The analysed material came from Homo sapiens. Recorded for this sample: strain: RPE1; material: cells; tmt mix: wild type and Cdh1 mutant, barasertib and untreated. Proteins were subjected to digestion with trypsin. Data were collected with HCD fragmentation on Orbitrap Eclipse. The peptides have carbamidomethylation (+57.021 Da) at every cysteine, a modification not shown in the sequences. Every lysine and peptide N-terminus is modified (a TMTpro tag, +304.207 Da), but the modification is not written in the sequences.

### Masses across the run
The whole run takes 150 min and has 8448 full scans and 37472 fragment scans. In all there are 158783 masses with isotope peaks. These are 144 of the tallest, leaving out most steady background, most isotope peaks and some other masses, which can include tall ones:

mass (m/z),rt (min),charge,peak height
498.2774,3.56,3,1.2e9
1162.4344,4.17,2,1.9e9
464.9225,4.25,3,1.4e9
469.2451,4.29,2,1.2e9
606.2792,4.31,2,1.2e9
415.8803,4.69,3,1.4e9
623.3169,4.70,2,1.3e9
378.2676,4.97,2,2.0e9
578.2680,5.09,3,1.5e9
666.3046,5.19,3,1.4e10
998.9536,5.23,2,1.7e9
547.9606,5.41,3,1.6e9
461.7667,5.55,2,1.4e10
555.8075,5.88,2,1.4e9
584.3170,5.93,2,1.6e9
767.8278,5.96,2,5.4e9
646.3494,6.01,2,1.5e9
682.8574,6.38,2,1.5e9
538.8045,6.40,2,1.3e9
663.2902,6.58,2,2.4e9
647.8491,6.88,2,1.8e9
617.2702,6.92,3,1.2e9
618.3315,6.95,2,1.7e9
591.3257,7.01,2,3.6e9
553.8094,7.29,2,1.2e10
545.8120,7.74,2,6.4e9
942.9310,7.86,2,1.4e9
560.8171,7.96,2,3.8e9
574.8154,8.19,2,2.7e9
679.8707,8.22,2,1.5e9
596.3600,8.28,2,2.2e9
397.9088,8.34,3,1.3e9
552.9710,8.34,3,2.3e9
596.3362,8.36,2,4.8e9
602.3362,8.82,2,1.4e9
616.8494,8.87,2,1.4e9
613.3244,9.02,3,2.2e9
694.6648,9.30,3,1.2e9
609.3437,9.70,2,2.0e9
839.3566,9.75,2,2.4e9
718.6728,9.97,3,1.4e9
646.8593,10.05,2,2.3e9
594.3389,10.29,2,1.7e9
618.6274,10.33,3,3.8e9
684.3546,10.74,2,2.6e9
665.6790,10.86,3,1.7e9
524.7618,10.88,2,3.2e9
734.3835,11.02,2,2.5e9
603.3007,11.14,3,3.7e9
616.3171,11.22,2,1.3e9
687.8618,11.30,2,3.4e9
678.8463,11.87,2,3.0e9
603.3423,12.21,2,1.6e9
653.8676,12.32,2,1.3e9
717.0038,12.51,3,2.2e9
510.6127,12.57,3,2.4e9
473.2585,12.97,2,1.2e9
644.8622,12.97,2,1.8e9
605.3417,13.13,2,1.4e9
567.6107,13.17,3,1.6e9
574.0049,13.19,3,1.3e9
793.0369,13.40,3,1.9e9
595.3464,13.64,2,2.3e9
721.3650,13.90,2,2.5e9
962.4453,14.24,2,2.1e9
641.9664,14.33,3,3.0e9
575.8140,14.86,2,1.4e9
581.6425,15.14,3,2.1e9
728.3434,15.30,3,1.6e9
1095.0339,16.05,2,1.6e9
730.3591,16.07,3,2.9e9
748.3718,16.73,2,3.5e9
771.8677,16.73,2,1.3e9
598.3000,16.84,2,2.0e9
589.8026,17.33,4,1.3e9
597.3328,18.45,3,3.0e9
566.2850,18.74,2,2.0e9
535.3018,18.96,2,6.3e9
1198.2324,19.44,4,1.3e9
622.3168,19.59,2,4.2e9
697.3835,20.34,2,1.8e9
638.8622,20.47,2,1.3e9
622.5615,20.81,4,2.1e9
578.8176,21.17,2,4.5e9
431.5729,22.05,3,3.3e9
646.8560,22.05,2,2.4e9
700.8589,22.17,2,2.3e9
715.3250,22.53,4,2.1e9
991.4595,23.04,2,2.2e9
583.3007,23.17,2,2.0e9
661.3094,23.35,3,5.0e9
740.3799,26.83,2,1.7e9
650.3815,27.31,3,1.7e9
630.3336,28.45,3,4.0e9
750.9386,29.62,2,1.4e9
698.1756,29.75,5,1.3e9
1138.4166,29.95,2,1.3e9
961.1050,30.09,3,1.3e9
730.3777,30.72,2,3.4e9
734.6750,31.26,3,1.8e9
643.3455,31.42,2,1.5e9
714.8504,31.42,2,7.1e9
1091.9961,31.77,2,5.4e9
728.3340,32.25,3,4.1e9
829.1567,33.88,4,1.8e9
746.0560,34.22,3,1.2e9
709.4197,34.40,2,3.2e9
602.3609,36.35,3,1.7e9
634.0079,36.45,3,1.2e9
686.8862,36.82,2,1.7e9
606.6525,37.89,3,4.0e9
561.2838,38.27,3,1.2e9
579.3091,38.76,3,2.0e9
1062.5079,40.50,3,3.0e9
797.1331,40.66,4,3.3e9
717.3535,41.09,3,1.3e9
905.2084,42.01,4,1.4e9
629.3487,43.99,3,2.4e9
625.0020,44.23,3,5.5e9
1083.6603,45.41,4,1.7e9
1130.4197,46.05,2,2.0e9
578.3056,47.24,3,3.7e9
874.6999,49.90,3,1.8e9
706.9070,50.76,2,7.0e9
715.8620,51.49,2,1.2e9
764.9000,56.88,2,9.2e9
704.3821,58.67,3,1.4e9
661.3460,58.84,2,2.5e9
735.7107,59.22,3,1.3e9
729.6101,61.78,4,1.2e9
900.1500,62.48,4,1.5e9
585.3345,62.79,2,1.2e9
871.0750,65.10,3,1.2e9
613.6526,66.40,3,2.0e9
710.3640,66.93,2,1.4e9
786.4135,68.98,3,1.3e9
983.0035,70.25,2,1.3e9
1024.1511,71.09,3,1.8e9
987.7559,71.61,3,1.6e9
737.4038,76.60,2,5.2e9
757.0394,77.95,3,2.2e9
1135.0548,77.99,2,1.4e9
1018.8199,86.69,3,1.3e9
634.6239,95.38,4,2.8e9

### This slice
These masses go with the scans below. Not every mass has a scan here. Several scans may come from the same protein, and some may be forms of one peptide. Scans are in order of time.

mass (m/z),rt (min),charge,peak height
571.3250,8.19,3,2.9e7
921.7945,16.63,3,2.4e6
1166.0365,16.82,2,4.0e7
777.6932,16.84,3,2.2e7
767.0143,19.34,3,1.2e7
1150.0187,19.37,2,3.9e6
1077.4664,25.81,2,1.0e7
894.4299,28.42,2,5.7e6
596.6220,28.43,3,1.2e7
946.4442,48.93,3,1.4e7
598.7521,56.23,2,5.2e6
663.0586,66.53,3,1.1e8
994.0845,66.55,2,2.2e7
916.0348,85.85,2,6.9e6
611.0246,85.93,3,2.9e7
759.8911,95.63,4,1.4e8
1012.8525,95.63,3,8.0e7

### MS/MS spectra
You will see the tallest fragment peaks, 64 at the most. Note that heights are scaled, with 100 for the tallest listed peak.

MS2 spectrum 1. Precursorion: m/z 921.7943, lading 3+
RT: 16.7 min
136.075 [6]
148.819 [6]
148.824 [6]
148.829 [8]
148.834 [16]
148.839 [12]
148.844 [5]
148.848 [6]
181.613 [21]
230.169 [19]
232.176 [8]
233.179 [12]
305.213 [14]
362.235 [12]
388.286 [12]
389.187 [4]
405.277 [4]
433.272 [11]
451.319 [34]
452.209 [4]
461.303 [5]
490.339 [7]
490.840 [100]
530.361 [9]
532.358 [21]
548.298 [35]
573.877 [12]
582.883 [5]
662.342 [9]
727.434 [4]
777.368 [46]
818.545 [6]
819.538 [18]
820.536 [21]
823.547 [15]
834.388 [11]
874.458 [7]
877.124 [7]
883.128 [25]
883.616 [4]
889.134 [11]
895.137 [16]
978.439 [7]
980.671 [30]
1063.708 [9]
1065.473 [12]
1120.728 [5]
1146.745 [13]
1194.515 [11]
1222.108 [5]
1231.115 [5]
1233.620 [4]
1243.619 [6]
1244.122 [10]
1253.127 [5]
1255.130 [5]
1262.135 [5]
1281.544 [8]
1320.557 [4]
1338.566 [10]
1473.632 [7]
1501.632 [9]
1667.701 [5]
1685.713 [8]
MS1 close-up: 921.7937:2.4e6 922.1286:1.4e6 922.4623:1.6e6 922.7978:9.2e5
First choice: GADNDGSGSESGYTT[+79.9663]PKK
Match confidence: confident, 99%
Protein: FMR1-interacting protein NUFIP2 (NUFIP2, Q7Z417)
What each peak is: y1 at 451.319, y2 at 883.616, y3 at 980.671, y3²⁺ at 490.840, b1 at 362.235, b2 at 433.272, b3 at 548.298, b4 at 662.342, b5 at 777.368, b6 at 834.388, b8 at 978.439, b9 at 1065.473, b10 at 1194.515, b11 at 1281.544, b12 at 1338.566, b13 at 1501.632, y4-H3PO4 at 1063.708, y4-H3PO4²⁺ at 532.358, y5-H3PO4²⁺ at 582.883, b12-H2O at 1320.557, b15-H3PO4 at 1685.713, a2 at 405.277, a13 at 1473.632, parent-H3PO4³⁺ at 889.134, PK internal at 530.361, imm. Y at 136.075, cleaved tag at 305.213

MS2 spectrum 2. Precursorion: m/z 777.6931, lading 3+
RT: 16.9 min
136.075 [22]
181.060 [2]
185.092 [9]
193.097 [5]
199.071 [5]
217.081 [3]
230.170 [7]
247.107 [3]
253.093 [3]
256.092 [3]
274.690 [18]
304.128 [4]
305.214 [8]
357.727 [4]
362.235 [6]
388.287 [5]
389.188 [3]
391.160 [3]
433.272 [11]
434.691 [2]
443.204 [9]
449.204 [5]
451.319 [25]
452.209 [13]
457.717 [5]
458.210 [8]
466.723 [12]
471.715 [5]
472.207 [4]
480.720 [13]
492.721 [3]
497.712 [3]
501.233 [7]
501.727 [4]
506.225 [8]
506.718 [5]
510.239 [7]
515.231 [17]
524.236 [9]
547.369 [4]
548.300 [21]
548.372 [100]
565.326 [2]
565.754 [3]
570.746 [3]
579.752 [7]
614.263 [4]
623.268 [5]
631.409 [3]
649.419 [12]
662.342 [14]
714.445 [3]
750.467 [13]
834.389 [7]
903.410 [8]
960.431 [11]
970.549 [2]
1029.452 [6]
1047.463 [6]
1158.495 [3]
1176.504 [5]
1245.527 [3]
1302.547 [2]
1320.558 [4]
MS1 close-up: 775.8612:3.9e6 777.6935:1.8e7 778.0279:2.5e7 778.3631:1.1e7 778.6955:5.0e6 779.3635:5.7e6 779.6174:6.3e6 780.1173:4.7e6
Against scan 1, this peptide measures about 432.30 Da lighter. Shared peaks include that scan's b1, b2, b3, b4, b6 and y1. Moved by the same mass, divided by the ion's charge: scan 1's y3 to 548.372 (y2 here), y3²⁺ to 274.690 (y2²⁺ here).
First choice: GADNDGS[+79.9663]GSESGYTTPK
Match confidence: confident, 98%
Protein: FMR1-interacting protein NUFIP2 (NUFIP2, Q7Z417)
What each peak is: y1 at 451.319, y2 at 548.372, y2²⁺ at 274.690, y3 at 649.419, y4 at 750.467, y6 at 970.549, b1 at 362.235, b2 at 433.272, b3 at 548.300, b4 at 662.342, b6 at 834.389, y3-H2O at 631.409, b7-H3PO4 at 903.410, b8-H3PO4 at 960.431, b9-H3PO4 at 1047.463, b10-H3PO4 at 1176.504, b12-H3PO4 at 1320.558, SE-H2O internal at 199.071, SE internal at 217.081, imm. Y at 136.075, cleaved tag at 305.214

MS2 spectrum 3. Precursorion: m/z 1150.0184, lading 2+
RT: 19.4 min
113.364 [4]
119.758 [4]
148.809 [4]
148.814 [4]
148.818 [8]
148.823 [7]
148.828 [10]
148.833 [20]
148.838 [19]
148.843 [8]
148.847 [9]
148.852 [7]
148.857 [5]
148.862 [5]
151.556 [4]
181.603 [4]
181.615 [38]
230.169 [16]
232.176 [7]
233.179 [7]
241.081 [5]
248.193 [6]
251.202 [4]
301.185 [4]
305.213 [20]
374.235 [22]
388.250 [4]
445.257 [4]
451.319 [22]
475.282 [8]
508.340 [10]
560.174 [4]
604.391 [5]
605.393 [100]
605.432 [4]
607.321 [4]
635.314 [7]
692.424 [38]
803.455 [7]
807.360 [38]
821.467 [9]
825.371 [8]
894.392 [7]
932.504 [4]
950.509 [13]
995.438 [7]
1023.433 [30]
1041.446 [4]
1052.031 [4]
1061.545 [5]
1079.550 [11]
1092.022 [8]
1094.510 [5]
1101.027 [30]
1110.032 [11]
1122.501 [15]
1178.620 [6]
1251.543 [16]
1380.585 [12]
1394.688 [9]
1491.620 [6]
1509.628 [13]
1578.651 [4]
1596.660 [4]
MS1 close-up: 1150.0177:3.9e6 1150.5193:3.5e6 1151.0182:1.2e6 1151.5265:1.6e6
First choice: S[+79.9663]TCGDSEVEEESPGK
Match confidence: fairly confident, 95%
Protein: Bromodomain-containing protein 1 (BRD1, O95696)
What each peak is: y1 at 451.319, y2 at 508.340, y3 at 605.393, y4 at 692.424, y5 at 821.467, y6 at 950.509, y7 at 1079.550, y8 at 1178.620, y10 at 1394.688, y5-H2O at 803.455, y6-H2O at 932.504, y7-H2O at 1061.545, b2-H3PO4 at 475.282, b3-H3PO4 at 635.314, b5-H3PO4 at 807.360, b6-H3PO4 at 894.392, b7-H3PO4 at 1023.433, b8-H3PO4 at 1122.501, b9-H3PO4 at 1251.543, b10-H3PO4 at 1380.585, b11-H3PO4 at 1509.628, b12-H3PO4 at 1596.660, parent-H3PO4²⁺ at 1101.027, cleaved tag at 305.213

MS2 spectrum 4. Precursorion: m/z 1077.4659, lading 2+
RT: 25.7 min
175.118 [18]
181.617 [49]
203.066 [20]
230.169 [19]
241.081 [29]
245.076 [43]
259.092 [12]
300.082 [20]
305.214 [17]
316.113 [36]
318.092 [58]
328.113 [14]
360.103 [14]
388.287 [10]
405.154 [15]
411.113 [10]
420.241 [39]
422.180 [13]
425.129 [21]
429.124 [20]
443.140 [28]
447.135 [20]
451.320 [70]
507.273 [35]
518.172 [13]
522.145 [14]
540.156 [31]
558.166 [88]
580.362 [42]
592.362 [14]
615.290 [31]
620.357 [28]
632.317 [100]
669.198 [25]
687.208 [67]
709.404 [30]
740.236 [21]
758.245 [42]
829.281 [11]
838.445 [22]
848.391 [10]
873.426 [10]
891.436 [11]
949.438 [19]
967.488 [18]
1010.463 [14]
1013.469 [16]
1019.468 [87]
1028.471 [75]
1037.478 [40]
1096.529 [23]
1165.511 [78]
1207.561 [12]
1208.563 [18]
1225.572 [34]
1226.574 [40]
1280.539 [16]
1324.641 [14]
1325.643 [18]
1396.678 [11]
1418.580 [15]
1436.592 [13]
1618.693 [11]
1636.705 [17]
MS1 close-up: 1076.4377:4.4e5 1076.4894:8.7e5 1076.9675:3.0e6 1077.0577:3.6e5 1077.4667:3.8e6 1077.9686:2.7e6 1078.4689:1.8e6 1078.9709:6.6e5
First choice: DSIS[+79.9663]SDSETSEPLSCR
Match confidence: tentative, 50%
Close rivals: DSISS[+79.9663]DSETSEPLSCR (tentative, 45%)
Protein: Lysine-specific demethylase 4A (KDM4A, O75164)
What each peak is (first sequence): y1 at 175.118, y3 at 422.180, y5 at 632.317, y7 at 848.391, y8 at 949.438, y10 at 1165.511, y11 at 1280.539, b1 at 420.241, b2 at 507.273, b3 at 620.357, y3-NH3 at 405.154, y5-NH3 at 615.290, y13-H3PO4 at 1436.592, y15-H3PO4 at 1636.705, b6-H3PO4 at 891.436, b9-H3PO4 at 1208.563, a3 at 592.362, parent-H3PO4²⁺ at 1028.471, cleaved tag at 305.214

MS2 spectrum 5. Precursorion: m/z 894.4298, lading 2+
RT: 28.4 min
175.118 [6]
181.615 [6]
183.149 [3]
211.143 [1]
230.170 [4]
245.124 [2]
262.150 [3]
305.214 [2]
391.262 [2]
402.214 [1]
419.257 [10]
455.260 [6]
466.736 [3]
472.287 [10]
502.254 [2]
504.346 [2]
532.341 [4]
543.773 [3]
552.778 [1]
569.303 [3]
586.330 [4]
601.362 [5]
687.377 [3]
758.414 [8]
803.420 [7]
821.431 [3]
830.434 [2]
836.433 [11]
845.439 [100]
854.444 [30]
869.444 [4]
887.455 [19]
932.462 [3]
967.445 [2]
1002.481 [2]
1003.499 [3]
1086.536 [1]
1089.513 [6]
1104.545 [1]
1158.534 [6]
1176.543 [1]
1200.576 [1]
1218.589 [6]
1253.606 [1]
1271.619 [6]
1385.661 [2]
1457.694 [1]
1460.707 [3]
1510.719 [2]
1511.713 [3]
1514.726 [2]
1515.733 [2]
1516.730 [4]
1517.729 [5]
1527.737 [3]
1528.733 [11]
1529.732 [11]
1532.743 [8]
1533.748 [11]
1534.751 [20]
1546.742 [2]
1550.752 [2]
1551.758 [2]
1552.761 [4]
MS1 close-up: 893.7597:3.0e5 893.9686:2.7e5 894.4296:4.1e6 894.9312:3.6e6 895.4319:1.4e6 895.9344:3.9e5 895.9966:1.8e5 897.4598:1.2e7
First choice: NLS[+79.9663]SDEATNPISR
Match confidence: confident, 98%
Protein: FMR1-interacting protein NUFIP2 (NUFIP2, Q7Z417)
What each peak is: y1 at 175.118, y2 at 262.150, y4 at 472.287, y5 at 586.330, y6 at 687.377, y7 at 758.414, y8 at 887.455, y9 at 1002.481, y10 at 1089.513, b1 at 419.257, b2 at 532.341, y2-NH3 at 245.124, y4-NH3 at 455.260, y5-NH3 at 569.303, y8-H2O at 869.444, y11-H3PO4 at 1158.534, y12-H3PO4 at 1271.619, b3-H3PO4 at 601.362, b5-H3PO4 at 803.420, b6-H3PO4 at 932.462, b7-H3PO4 at 1003.499, b8-H3PO4 at 1104.545, b9-H3PO4 at 1218.589, a1 at 391.262, a2 at 504.346, parent-H3PO4²⁺ at 845.439, PI-CO internal at 183.149, PI internal at 211.143, cleaved tag at 305.214

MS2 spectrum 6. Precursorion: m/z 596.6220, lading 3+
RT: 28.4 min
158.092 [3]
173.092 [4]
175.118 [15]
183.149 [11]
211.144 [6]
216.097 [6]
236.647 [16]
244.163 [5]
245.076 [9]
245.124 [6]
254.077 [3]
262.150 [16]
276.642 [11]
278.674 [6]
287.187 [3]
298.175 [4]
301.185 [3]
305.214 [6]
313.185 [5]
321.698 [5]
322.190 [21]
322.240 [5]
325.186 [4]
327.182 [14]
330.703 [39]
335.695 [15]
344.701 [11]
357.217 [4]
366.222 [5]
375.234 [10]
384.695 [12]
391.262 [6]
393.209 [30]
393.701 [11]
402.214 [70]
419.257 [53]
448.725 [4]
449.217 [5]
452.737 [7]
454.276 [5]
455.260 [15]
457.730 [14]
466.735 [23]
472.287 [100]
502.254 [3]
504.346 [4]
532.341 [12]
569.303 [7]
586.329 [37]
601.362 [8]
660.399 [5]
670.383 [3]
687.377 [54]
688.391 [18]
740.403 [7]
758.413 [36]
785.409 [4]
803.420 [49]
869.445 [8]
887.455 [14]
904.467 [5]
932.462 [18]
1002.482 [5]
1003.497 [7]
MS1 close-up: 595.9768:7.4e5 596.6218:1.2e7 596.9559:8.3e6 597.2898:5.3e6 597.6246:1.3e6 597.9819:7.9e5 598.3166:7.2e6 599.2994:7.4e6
The same neutral mass as scan 5, at another charge and at about the same time. The peaks in common include that scan's y1, y2, y4, y5, y6, y7, y8 and y9.
First choice: NLS[+79.9663]SDEATNPISR
Match confidence: fairly confident, 85%
Close rivals: NLSS[+79.9663]DEATNPISR (doubtful, 10%)
Protein: FMR1-interacting protein NUFIP2 (NUFIP2, Q7Z417)
What each peak is (first sequence): y1 at 175.118, y2 at 262.150, y3 at 375.234, y4 at 472.287, y4²⁺ at 236.647, y5 at 586.329, y6 at 687.377, y7 at 758.413, y8 at 887.455, y9 at 1002.482, b1 at 419.257, b2 at 532.341, y1-NH3 at 158.092, y2-NH3 at 245.124, y4-H2O at 454.276, y4-NH3 at 455.260, y5-NH3 at 569.303, y7-H2O at 740.403, y8-H2O at 869.445, b3-H3PO4 at 601.362, b4-H3PO4 at 688.391, b5-H3PO4 at 803.420, b6-H3PO4 at 932.462, b7-H3PO4 at 1003.497, a1 at 391.262, a2 at 504.346, AT internal at 173.092, PI-CO internal at 183.149, PI internal at 211.144, TN internal at 216.097, DE internal at 245.076, PIS internal at 298.175, NPI internal at 325.186, cleaved tag at 305.214

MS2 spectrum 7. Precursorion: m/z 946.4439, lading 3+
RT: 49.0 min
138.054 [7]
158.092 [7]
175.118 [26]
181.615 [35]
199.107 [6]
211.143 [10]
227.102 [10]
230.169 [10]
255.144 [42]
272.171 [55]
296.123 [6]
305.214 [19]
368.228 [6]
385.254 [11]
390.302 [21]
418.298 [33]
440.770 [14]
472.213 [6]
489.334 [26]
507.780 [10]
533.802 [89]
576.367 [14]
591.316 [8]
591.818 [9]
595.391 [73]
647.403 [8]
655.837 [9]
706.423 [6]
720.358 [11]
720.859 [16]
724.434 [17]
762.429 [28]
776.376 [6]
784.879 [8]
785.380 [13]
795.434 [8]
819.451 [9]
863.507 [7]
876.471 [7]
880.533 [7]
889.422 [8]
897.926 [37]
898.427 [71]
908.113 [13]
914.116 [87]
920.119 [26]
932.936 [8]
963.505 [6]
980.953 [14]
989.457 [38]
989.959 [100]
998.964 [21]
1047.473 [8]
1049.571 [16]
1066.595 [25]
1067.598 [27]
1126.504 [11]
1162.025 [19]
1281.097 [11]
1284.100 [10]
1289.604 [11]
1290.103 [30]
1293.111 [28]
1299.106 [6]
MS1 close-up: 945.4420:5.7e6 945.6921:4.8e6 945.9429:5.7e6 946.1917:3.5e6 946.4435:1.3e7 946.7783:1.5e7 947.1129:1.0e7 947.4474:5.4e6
First choice: LASADGGS[+79.9663]PEEEEDGEREPLLPR
Match confidence: confident, 99%
Protein: Phosphatidylinositol 4-kinase type 2-beta (PI4K2B, Q8TCG2)
What each peak is: y1 at 175.118, y2 at 272.171, y3 at 385.254, y5 at 595.391, y6 at 724.434, y7 at 880.533, y7²⁺ at 440.770, y9 at 1066.595, y9²⁺ at 533.802, y10²⁺ at 591.316, y11²⁺ at 655.837, y12²⁺ at 720.358, y13²⁺ at 784.879, y15²⁺ at 897.926, b1 at 418.298, b2 at 489.334, b3 at 576.367, b4 at 647.403, b5 at 762.429, b6 at 819.451, b7 at 876.471, y1-NH3 at 158.092, y2-NH3 at 255.144, y3-NH3 at 368.228, y6-H2O at 706.423, y7-NH3 at 863.507, y9-NH3 at 1049.571, y15-NH3²⁺ at 889.422, y18-H3PO4²⁺ at 989.457, a1 at 390.302, PE-CO internal at 199.107, PL internal at 211.143, PE internal at 227.102, GERE internal at 472.213, cleaved tag at 305.214, y10²⁺ isotope at 591.818, y12²⁺ isotope at 720.859, y13²⁺ isotope at 785.380, y15²⁺ isotope at 898.427, y9 isotope at 1067.598

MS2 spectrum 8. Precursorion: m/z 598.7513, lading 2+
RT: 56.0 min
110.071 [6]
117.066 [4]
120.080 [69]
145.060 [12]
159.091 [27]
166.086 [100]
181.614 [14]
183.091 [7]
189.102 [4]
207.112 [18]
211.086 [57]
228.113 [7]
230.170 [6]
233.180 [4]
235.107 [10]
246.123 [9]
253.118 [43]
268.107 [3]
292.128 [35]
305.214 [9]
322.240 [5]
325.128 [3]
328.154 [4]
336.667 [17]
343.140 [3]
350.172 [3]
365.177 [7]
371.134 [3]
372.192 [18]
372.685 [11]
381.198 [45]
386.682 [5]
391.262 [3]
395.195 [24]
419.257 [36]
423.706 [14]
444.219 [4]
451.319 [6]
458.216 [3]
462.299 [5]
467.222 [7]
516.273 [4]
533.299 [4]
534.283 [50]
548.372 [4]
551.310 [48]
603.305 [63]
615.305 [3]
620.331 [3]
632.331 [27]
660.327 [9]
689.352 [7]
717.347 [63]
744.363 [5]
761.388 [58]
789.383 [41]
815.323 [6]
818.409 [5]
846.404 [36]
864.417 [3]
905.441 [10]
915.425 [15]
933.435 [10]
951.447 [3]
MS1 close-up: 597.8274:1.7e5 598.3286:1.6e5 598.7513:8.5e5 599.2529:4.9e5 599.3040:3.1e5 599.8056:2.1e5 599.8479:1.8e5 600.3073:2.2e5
First choice: NDS[+79.9663]WGSF
Match confidence: confident, 99%
Protein: FMR1-interacting protein NUFIP2 (NUFIP2, Q7Z417)
What each peak is: y1 at 166.086, y2 at 253.118, b1 at 419.257, b2 at 534.283, y2-H2O at 235.107, y3-H2O at 292.128, b2-H2O at 516.273, b3-H3PO4 at 603.305, b4-H3PO4 at 789.383, b5-H3PO4 at 846.404, b6-H3PO4 at 933.435, a1 at 391.262, GS-CO internal at 117.066, GS internal at 145.060, imm. F at 120.080, imm. W at 159.091, cleaved tag at 305.214

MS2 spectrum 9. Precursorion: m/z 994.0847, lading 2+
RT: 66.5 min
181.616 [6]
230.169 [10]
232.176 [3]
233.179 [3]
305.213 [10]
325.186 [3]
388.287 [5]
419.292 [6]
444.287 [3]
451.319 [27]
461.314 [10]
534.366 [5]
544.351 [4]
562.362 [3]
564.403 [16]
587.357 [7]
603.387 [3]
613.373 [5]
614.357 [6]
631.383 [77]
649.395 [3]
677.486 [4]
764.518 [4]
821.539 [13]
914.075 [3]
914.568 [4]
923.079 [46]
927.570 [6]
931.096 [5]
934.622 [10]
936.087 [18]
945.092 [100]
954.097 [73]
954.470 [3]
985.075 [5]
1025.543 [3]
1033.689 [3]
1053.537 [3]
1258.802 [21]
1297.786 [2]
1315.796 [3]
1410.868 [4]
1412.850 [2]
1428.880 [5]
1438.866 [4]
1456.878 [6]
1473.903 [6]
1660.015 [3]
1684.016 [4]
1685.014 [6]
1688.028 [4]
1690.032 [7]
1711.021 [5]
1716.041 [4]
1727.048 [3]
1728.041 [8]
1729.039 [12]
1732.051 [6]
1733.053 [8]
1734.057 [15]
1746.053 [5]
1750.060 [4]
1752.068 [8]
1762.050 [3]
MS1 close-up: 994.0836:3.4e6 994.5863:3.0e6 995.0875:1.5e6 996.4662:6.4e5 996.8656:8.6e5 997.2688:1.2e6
First choice: RTS[+79.9663]PQVLGSILK
Match confidence: confident, 99%
Protein: FMR1-interacting protein NUFIP2 (NUFIP2, Q7Z417)
What each peak is: y1 at 451.319, y2 at 564.403, y3 at 677.486, y4 at 764.518, y5 at 821.539, y6 at 934.622, y7 at 1033.689, y9 at 1258.802, b1 at 461.314, b2 at 562.362, b5 at 954.470, b6 at 1053.537, y11-H3PO4 at 1428.880, b2-H2O at 544.351, b3-H3PO4 at 631.383, b11-H3PO4 at 1438.866, a2 at 534.366, a6 at 1025.543, parent-H3PO4²⁺ at 945.092, parent-H2O²⁺ at 985.075, PQV internal at 325.186, cleaved tag at 305.213

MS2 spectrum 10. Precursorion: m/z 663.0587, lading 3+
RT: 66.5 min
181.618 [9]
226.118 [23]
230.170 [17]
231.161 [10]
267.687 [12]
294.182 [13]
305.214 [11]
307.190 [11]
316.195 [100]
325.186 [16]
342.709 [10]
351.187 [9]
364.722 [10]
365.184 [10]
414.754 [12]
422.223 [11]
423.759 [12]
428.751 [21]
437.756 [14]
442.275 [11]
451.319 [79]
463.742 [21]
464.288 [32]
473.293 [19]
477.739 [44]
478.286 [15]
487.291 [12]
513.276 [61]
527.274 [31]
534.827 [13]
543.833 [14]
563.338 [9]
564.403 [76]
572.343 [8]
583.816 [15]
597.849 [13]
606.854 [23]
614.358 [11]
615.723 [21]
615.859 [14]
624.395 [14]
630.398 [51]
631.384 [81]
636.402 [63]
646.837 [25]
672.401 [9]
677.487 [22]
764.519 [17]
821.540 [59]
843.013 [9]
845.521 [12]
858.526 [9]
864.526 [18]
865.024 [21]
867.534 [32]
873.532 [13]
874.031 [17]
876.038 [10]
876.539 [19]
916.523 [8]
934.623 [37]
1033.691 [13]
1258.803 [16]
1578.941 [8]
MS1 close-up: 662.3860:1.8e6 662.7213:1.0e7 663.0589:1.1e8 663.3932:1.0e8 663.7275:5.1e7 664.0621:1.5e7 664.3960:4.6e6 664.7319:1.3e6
The same neutral mass as scan 9, in a different charge state and at about the same time. The peaks in common include scan 9's y1, y2, y3, y4, y5, y6, y7 and y9.
First choice: RTS[+79.9663]PQVLGSILK
Match confidence: fairly confident, 90%
Close rivals: RT[+79.9663]SPQVLGSILK (doubtful, 5%)
Protein: FMR1-interacting protein NUFIP2 (NUFIP2, Q7Z417)
What each peak is (first sequence): y1 at 451.319, y2 at 564.403, y3 at 677.487, y4 at 764.519, y5 at 821.540, y6 at 934.623, y7 at 1033.691, y9 at 1258.803, b1²⁺ at 231.161, b3²⁺ at 365.184, b5²⁺ at 477.739, b6²⁺ at 527.274, b7²⁺ at 583.816, b3-H3PO4 at 631.384, b3-H3PO4²⁺ at 316.195, b4-H3PO4²⁺ at 364.722, b5-H3PO4²⁺ at 428.751, b6-H3PO4²⁺ at 478.286, b7-H3PO4²⁺ at 534.827, b8-H3PO4²⁺ at 563.338, b9-H3PO4²⁺ at 606.854, b9-H2O²⁺ at 646.837, parent-H3PO4³⁺ at 630.398, PQ internal at 226.118, PQV internal at 325.186, cleaved tag at 305.214

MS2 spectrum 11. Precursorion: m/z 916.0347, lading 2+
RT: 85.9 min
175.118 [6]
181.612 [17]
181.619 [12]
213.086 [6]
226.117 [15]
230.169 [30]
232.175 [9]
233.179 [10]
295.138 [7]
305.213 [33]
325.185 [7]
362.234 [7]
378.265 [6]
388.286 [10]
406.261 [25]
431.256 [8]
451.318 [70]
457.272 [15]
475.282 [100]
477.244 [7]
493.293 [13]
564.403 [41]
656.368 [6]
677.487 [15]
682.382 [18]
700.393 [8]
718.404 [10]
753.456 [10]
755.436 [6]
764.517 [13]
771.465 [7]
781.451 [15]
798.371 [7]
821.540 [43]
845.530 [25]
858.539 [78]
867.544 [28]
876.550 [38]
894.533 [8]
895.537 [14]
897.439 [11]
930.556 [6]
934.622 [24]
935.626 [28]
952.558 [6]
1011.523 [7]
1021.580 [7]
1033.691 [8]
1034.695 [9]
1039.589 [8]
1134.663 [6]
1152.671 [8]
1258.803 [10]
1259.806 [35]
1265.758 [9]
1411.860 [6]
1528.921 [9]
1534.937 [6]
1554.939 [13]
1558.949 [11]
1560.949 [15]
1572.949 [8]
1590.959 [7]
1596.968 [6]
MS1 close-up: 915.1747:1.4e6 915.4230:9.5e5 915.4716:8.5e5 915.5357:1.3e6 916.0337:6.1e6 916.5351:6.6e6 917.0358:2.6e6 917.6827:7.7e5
Against scan 10, this peptide measures about 156.10 Da lighter. Shared peaks include that scan's y1, y2, y3, y4, y5, y6, y7 and y9.
First choice: TS[+79.9663]PQVLGSILK
Match confidence: confident, 99%
Protein: FMR1-interacting protein NUFIP2 (NUFIP2, Q7Z417)
What each peak is: y1 at 451.318, y2 at 564.403, y3 at 677.487, y4 at 764.517, y5 at 821.540, y6 at 934.622, y7 at 1033.691, y9 at 1258.803, b1 at 406.261, b4 at 798.371, b5 at 897.439, b2-H3PO4 at 475.282, b4-H3PO4 at 700.393, a1 at 378.265, PQV internal at 325.185, cleaved tag at 305.213, y6 isotope at 935.626, y7 isotope at 1034.695

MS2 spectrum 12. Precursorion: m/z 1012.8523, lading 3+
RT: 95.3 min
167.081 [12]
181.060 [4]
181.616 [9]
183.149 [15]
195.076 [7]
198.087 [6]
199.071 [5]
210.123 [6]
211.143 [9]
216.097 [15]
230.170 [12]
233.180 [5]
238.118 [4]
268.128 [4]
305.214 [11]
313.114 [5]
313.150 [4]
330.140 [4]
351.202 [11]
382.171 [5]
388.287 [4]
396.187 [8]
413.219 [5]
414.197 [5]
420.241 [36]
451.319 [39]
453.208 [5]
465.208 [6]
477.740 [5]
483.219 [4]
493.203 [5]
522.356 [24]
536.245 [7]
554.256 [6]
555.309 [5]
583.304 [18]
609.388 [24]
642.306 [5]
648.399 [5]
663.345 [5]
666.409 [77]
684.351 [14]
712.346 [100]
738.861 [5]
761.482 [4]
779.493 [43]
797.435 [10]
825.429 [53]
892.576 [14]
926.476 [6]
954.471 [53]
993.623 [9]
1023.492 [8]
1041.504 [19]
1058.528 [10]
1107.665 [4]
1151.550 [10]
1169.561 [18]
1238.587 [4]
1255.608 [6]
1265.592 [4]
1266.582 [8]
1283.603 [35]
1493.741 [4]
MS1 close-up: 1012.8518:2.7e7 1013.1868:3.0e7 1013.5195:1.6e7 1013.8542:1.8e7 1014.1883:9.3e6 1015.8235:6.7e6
First choice: DYEIESQNPLAS[+79.9663]PTNTLLGSAK
Match confidence: fairly confident, 90%
Close rivals: DYEIESQNPLASPT[+79.9663]NTLLGSAK (doubtful, 10%)
Protein: FMR1-interacting protein NUFIP2 (NUFIP2, Q7Z417)
What each peak is (first sequence): y1 at 451.319, y2 at 522.356, y3 at 609.388, y4 at 666.409, y5 at 779.493, y6 at 892.576, y7 at 993.623, y8 at 1107.665, b1 at 420.241, b2 at 583.304, b3 at 712.346, b4 at 825.429, b5 at 954.471, b6 at 1041.504, b7 at 1169.561, b8 at 1283.603, b10 at 1493.741, y4-H2O at 648.399, y5-H2O at 761.482, b6-H2O at 1023.492, b7-H2O at 1151.550, b8-H2O at 1265.592, b8-NH3 at 1266.582, a2 at 555.309, a3 at 684.351, a4 at 797.435, a5 at 926.476, a8 at 1255.608, PL-CO internal at 183.149, SQ-H2O internal at 198.087, PL internal at 211.143, SQ internal at 216.097, PTN internal at 313.150, SQN internal at 330.140, PTNT internal at 414.197, cleaved tag at 305.214

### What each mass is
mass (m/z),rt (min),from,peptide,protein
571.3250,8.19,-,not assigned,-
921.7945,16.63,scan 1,GADNDGSGSESGYTT[+79.9663]PKK,NUFIP2
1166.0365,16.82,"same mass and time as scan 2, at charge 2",GADNDGS[+79.9663]GSESGYTTPK,NUFIP2
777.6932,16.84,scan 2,GADNDGS[+79.9663]GSESGYTTPK,NUFIP2
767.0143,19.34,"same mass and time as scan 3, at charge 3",S[+79.9663]TCGDSEVEEESPGK,BRD1
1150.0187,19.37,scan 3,S[+79.9663]TCGDSEVEEESPGK,BRD1
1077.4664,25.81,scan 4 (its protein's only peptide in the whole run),DSIS[+79.9663]SDSETSEPLSCR (site uncertain),KDM4A (rests on one peptide)
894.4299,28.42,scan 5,NLS[+79.9663]SDEATNPISR,NUFIP2
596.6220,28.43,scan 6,NLS[+79.9663]SDEATNPISR (site uncertain),NUFIP2
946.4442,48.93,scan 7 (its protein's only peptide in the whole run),LASADGGS[+79.9663]PEEEEDGEREPLLPR,PI4K2B (rests on one peptide)
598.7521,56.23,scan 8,NDS[+79.9663]WGSF,NUFIP2
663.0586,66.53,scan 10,RTS[+79.9663]PQVLGSILK (site uncertain),NUFIP2
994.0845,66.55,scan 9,RTS[+79.9663]PQVLGSILK,NUFIP2
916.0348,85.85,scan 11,TS[+79.9663]PQVLGSILK,NUFIP2
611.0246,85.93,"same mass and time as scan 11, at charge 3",TS[+79.9663]PQVLGSILK,NUFIP2
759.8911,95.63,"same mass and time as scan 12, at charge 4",DYEIESQNPLAS[+79.9663]PTNTLLGSAK (site uncertain),NUFIP2
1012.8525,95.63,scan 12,DYEIESQNPLAS[+79.9663]PTNTLLGSAK (site uncertain),NUFIP2

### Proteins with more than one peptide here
- Scans 1, 2, 5, 6, 8, 9, 10, 11 and 12: 7 peptides of FMR1-interacting protein NUFIP2 (NUFIP2, Q7Z417). These scans cover residues 110-122, 206-223, 570-581, 618-639 and 650-656 of its 695 residues.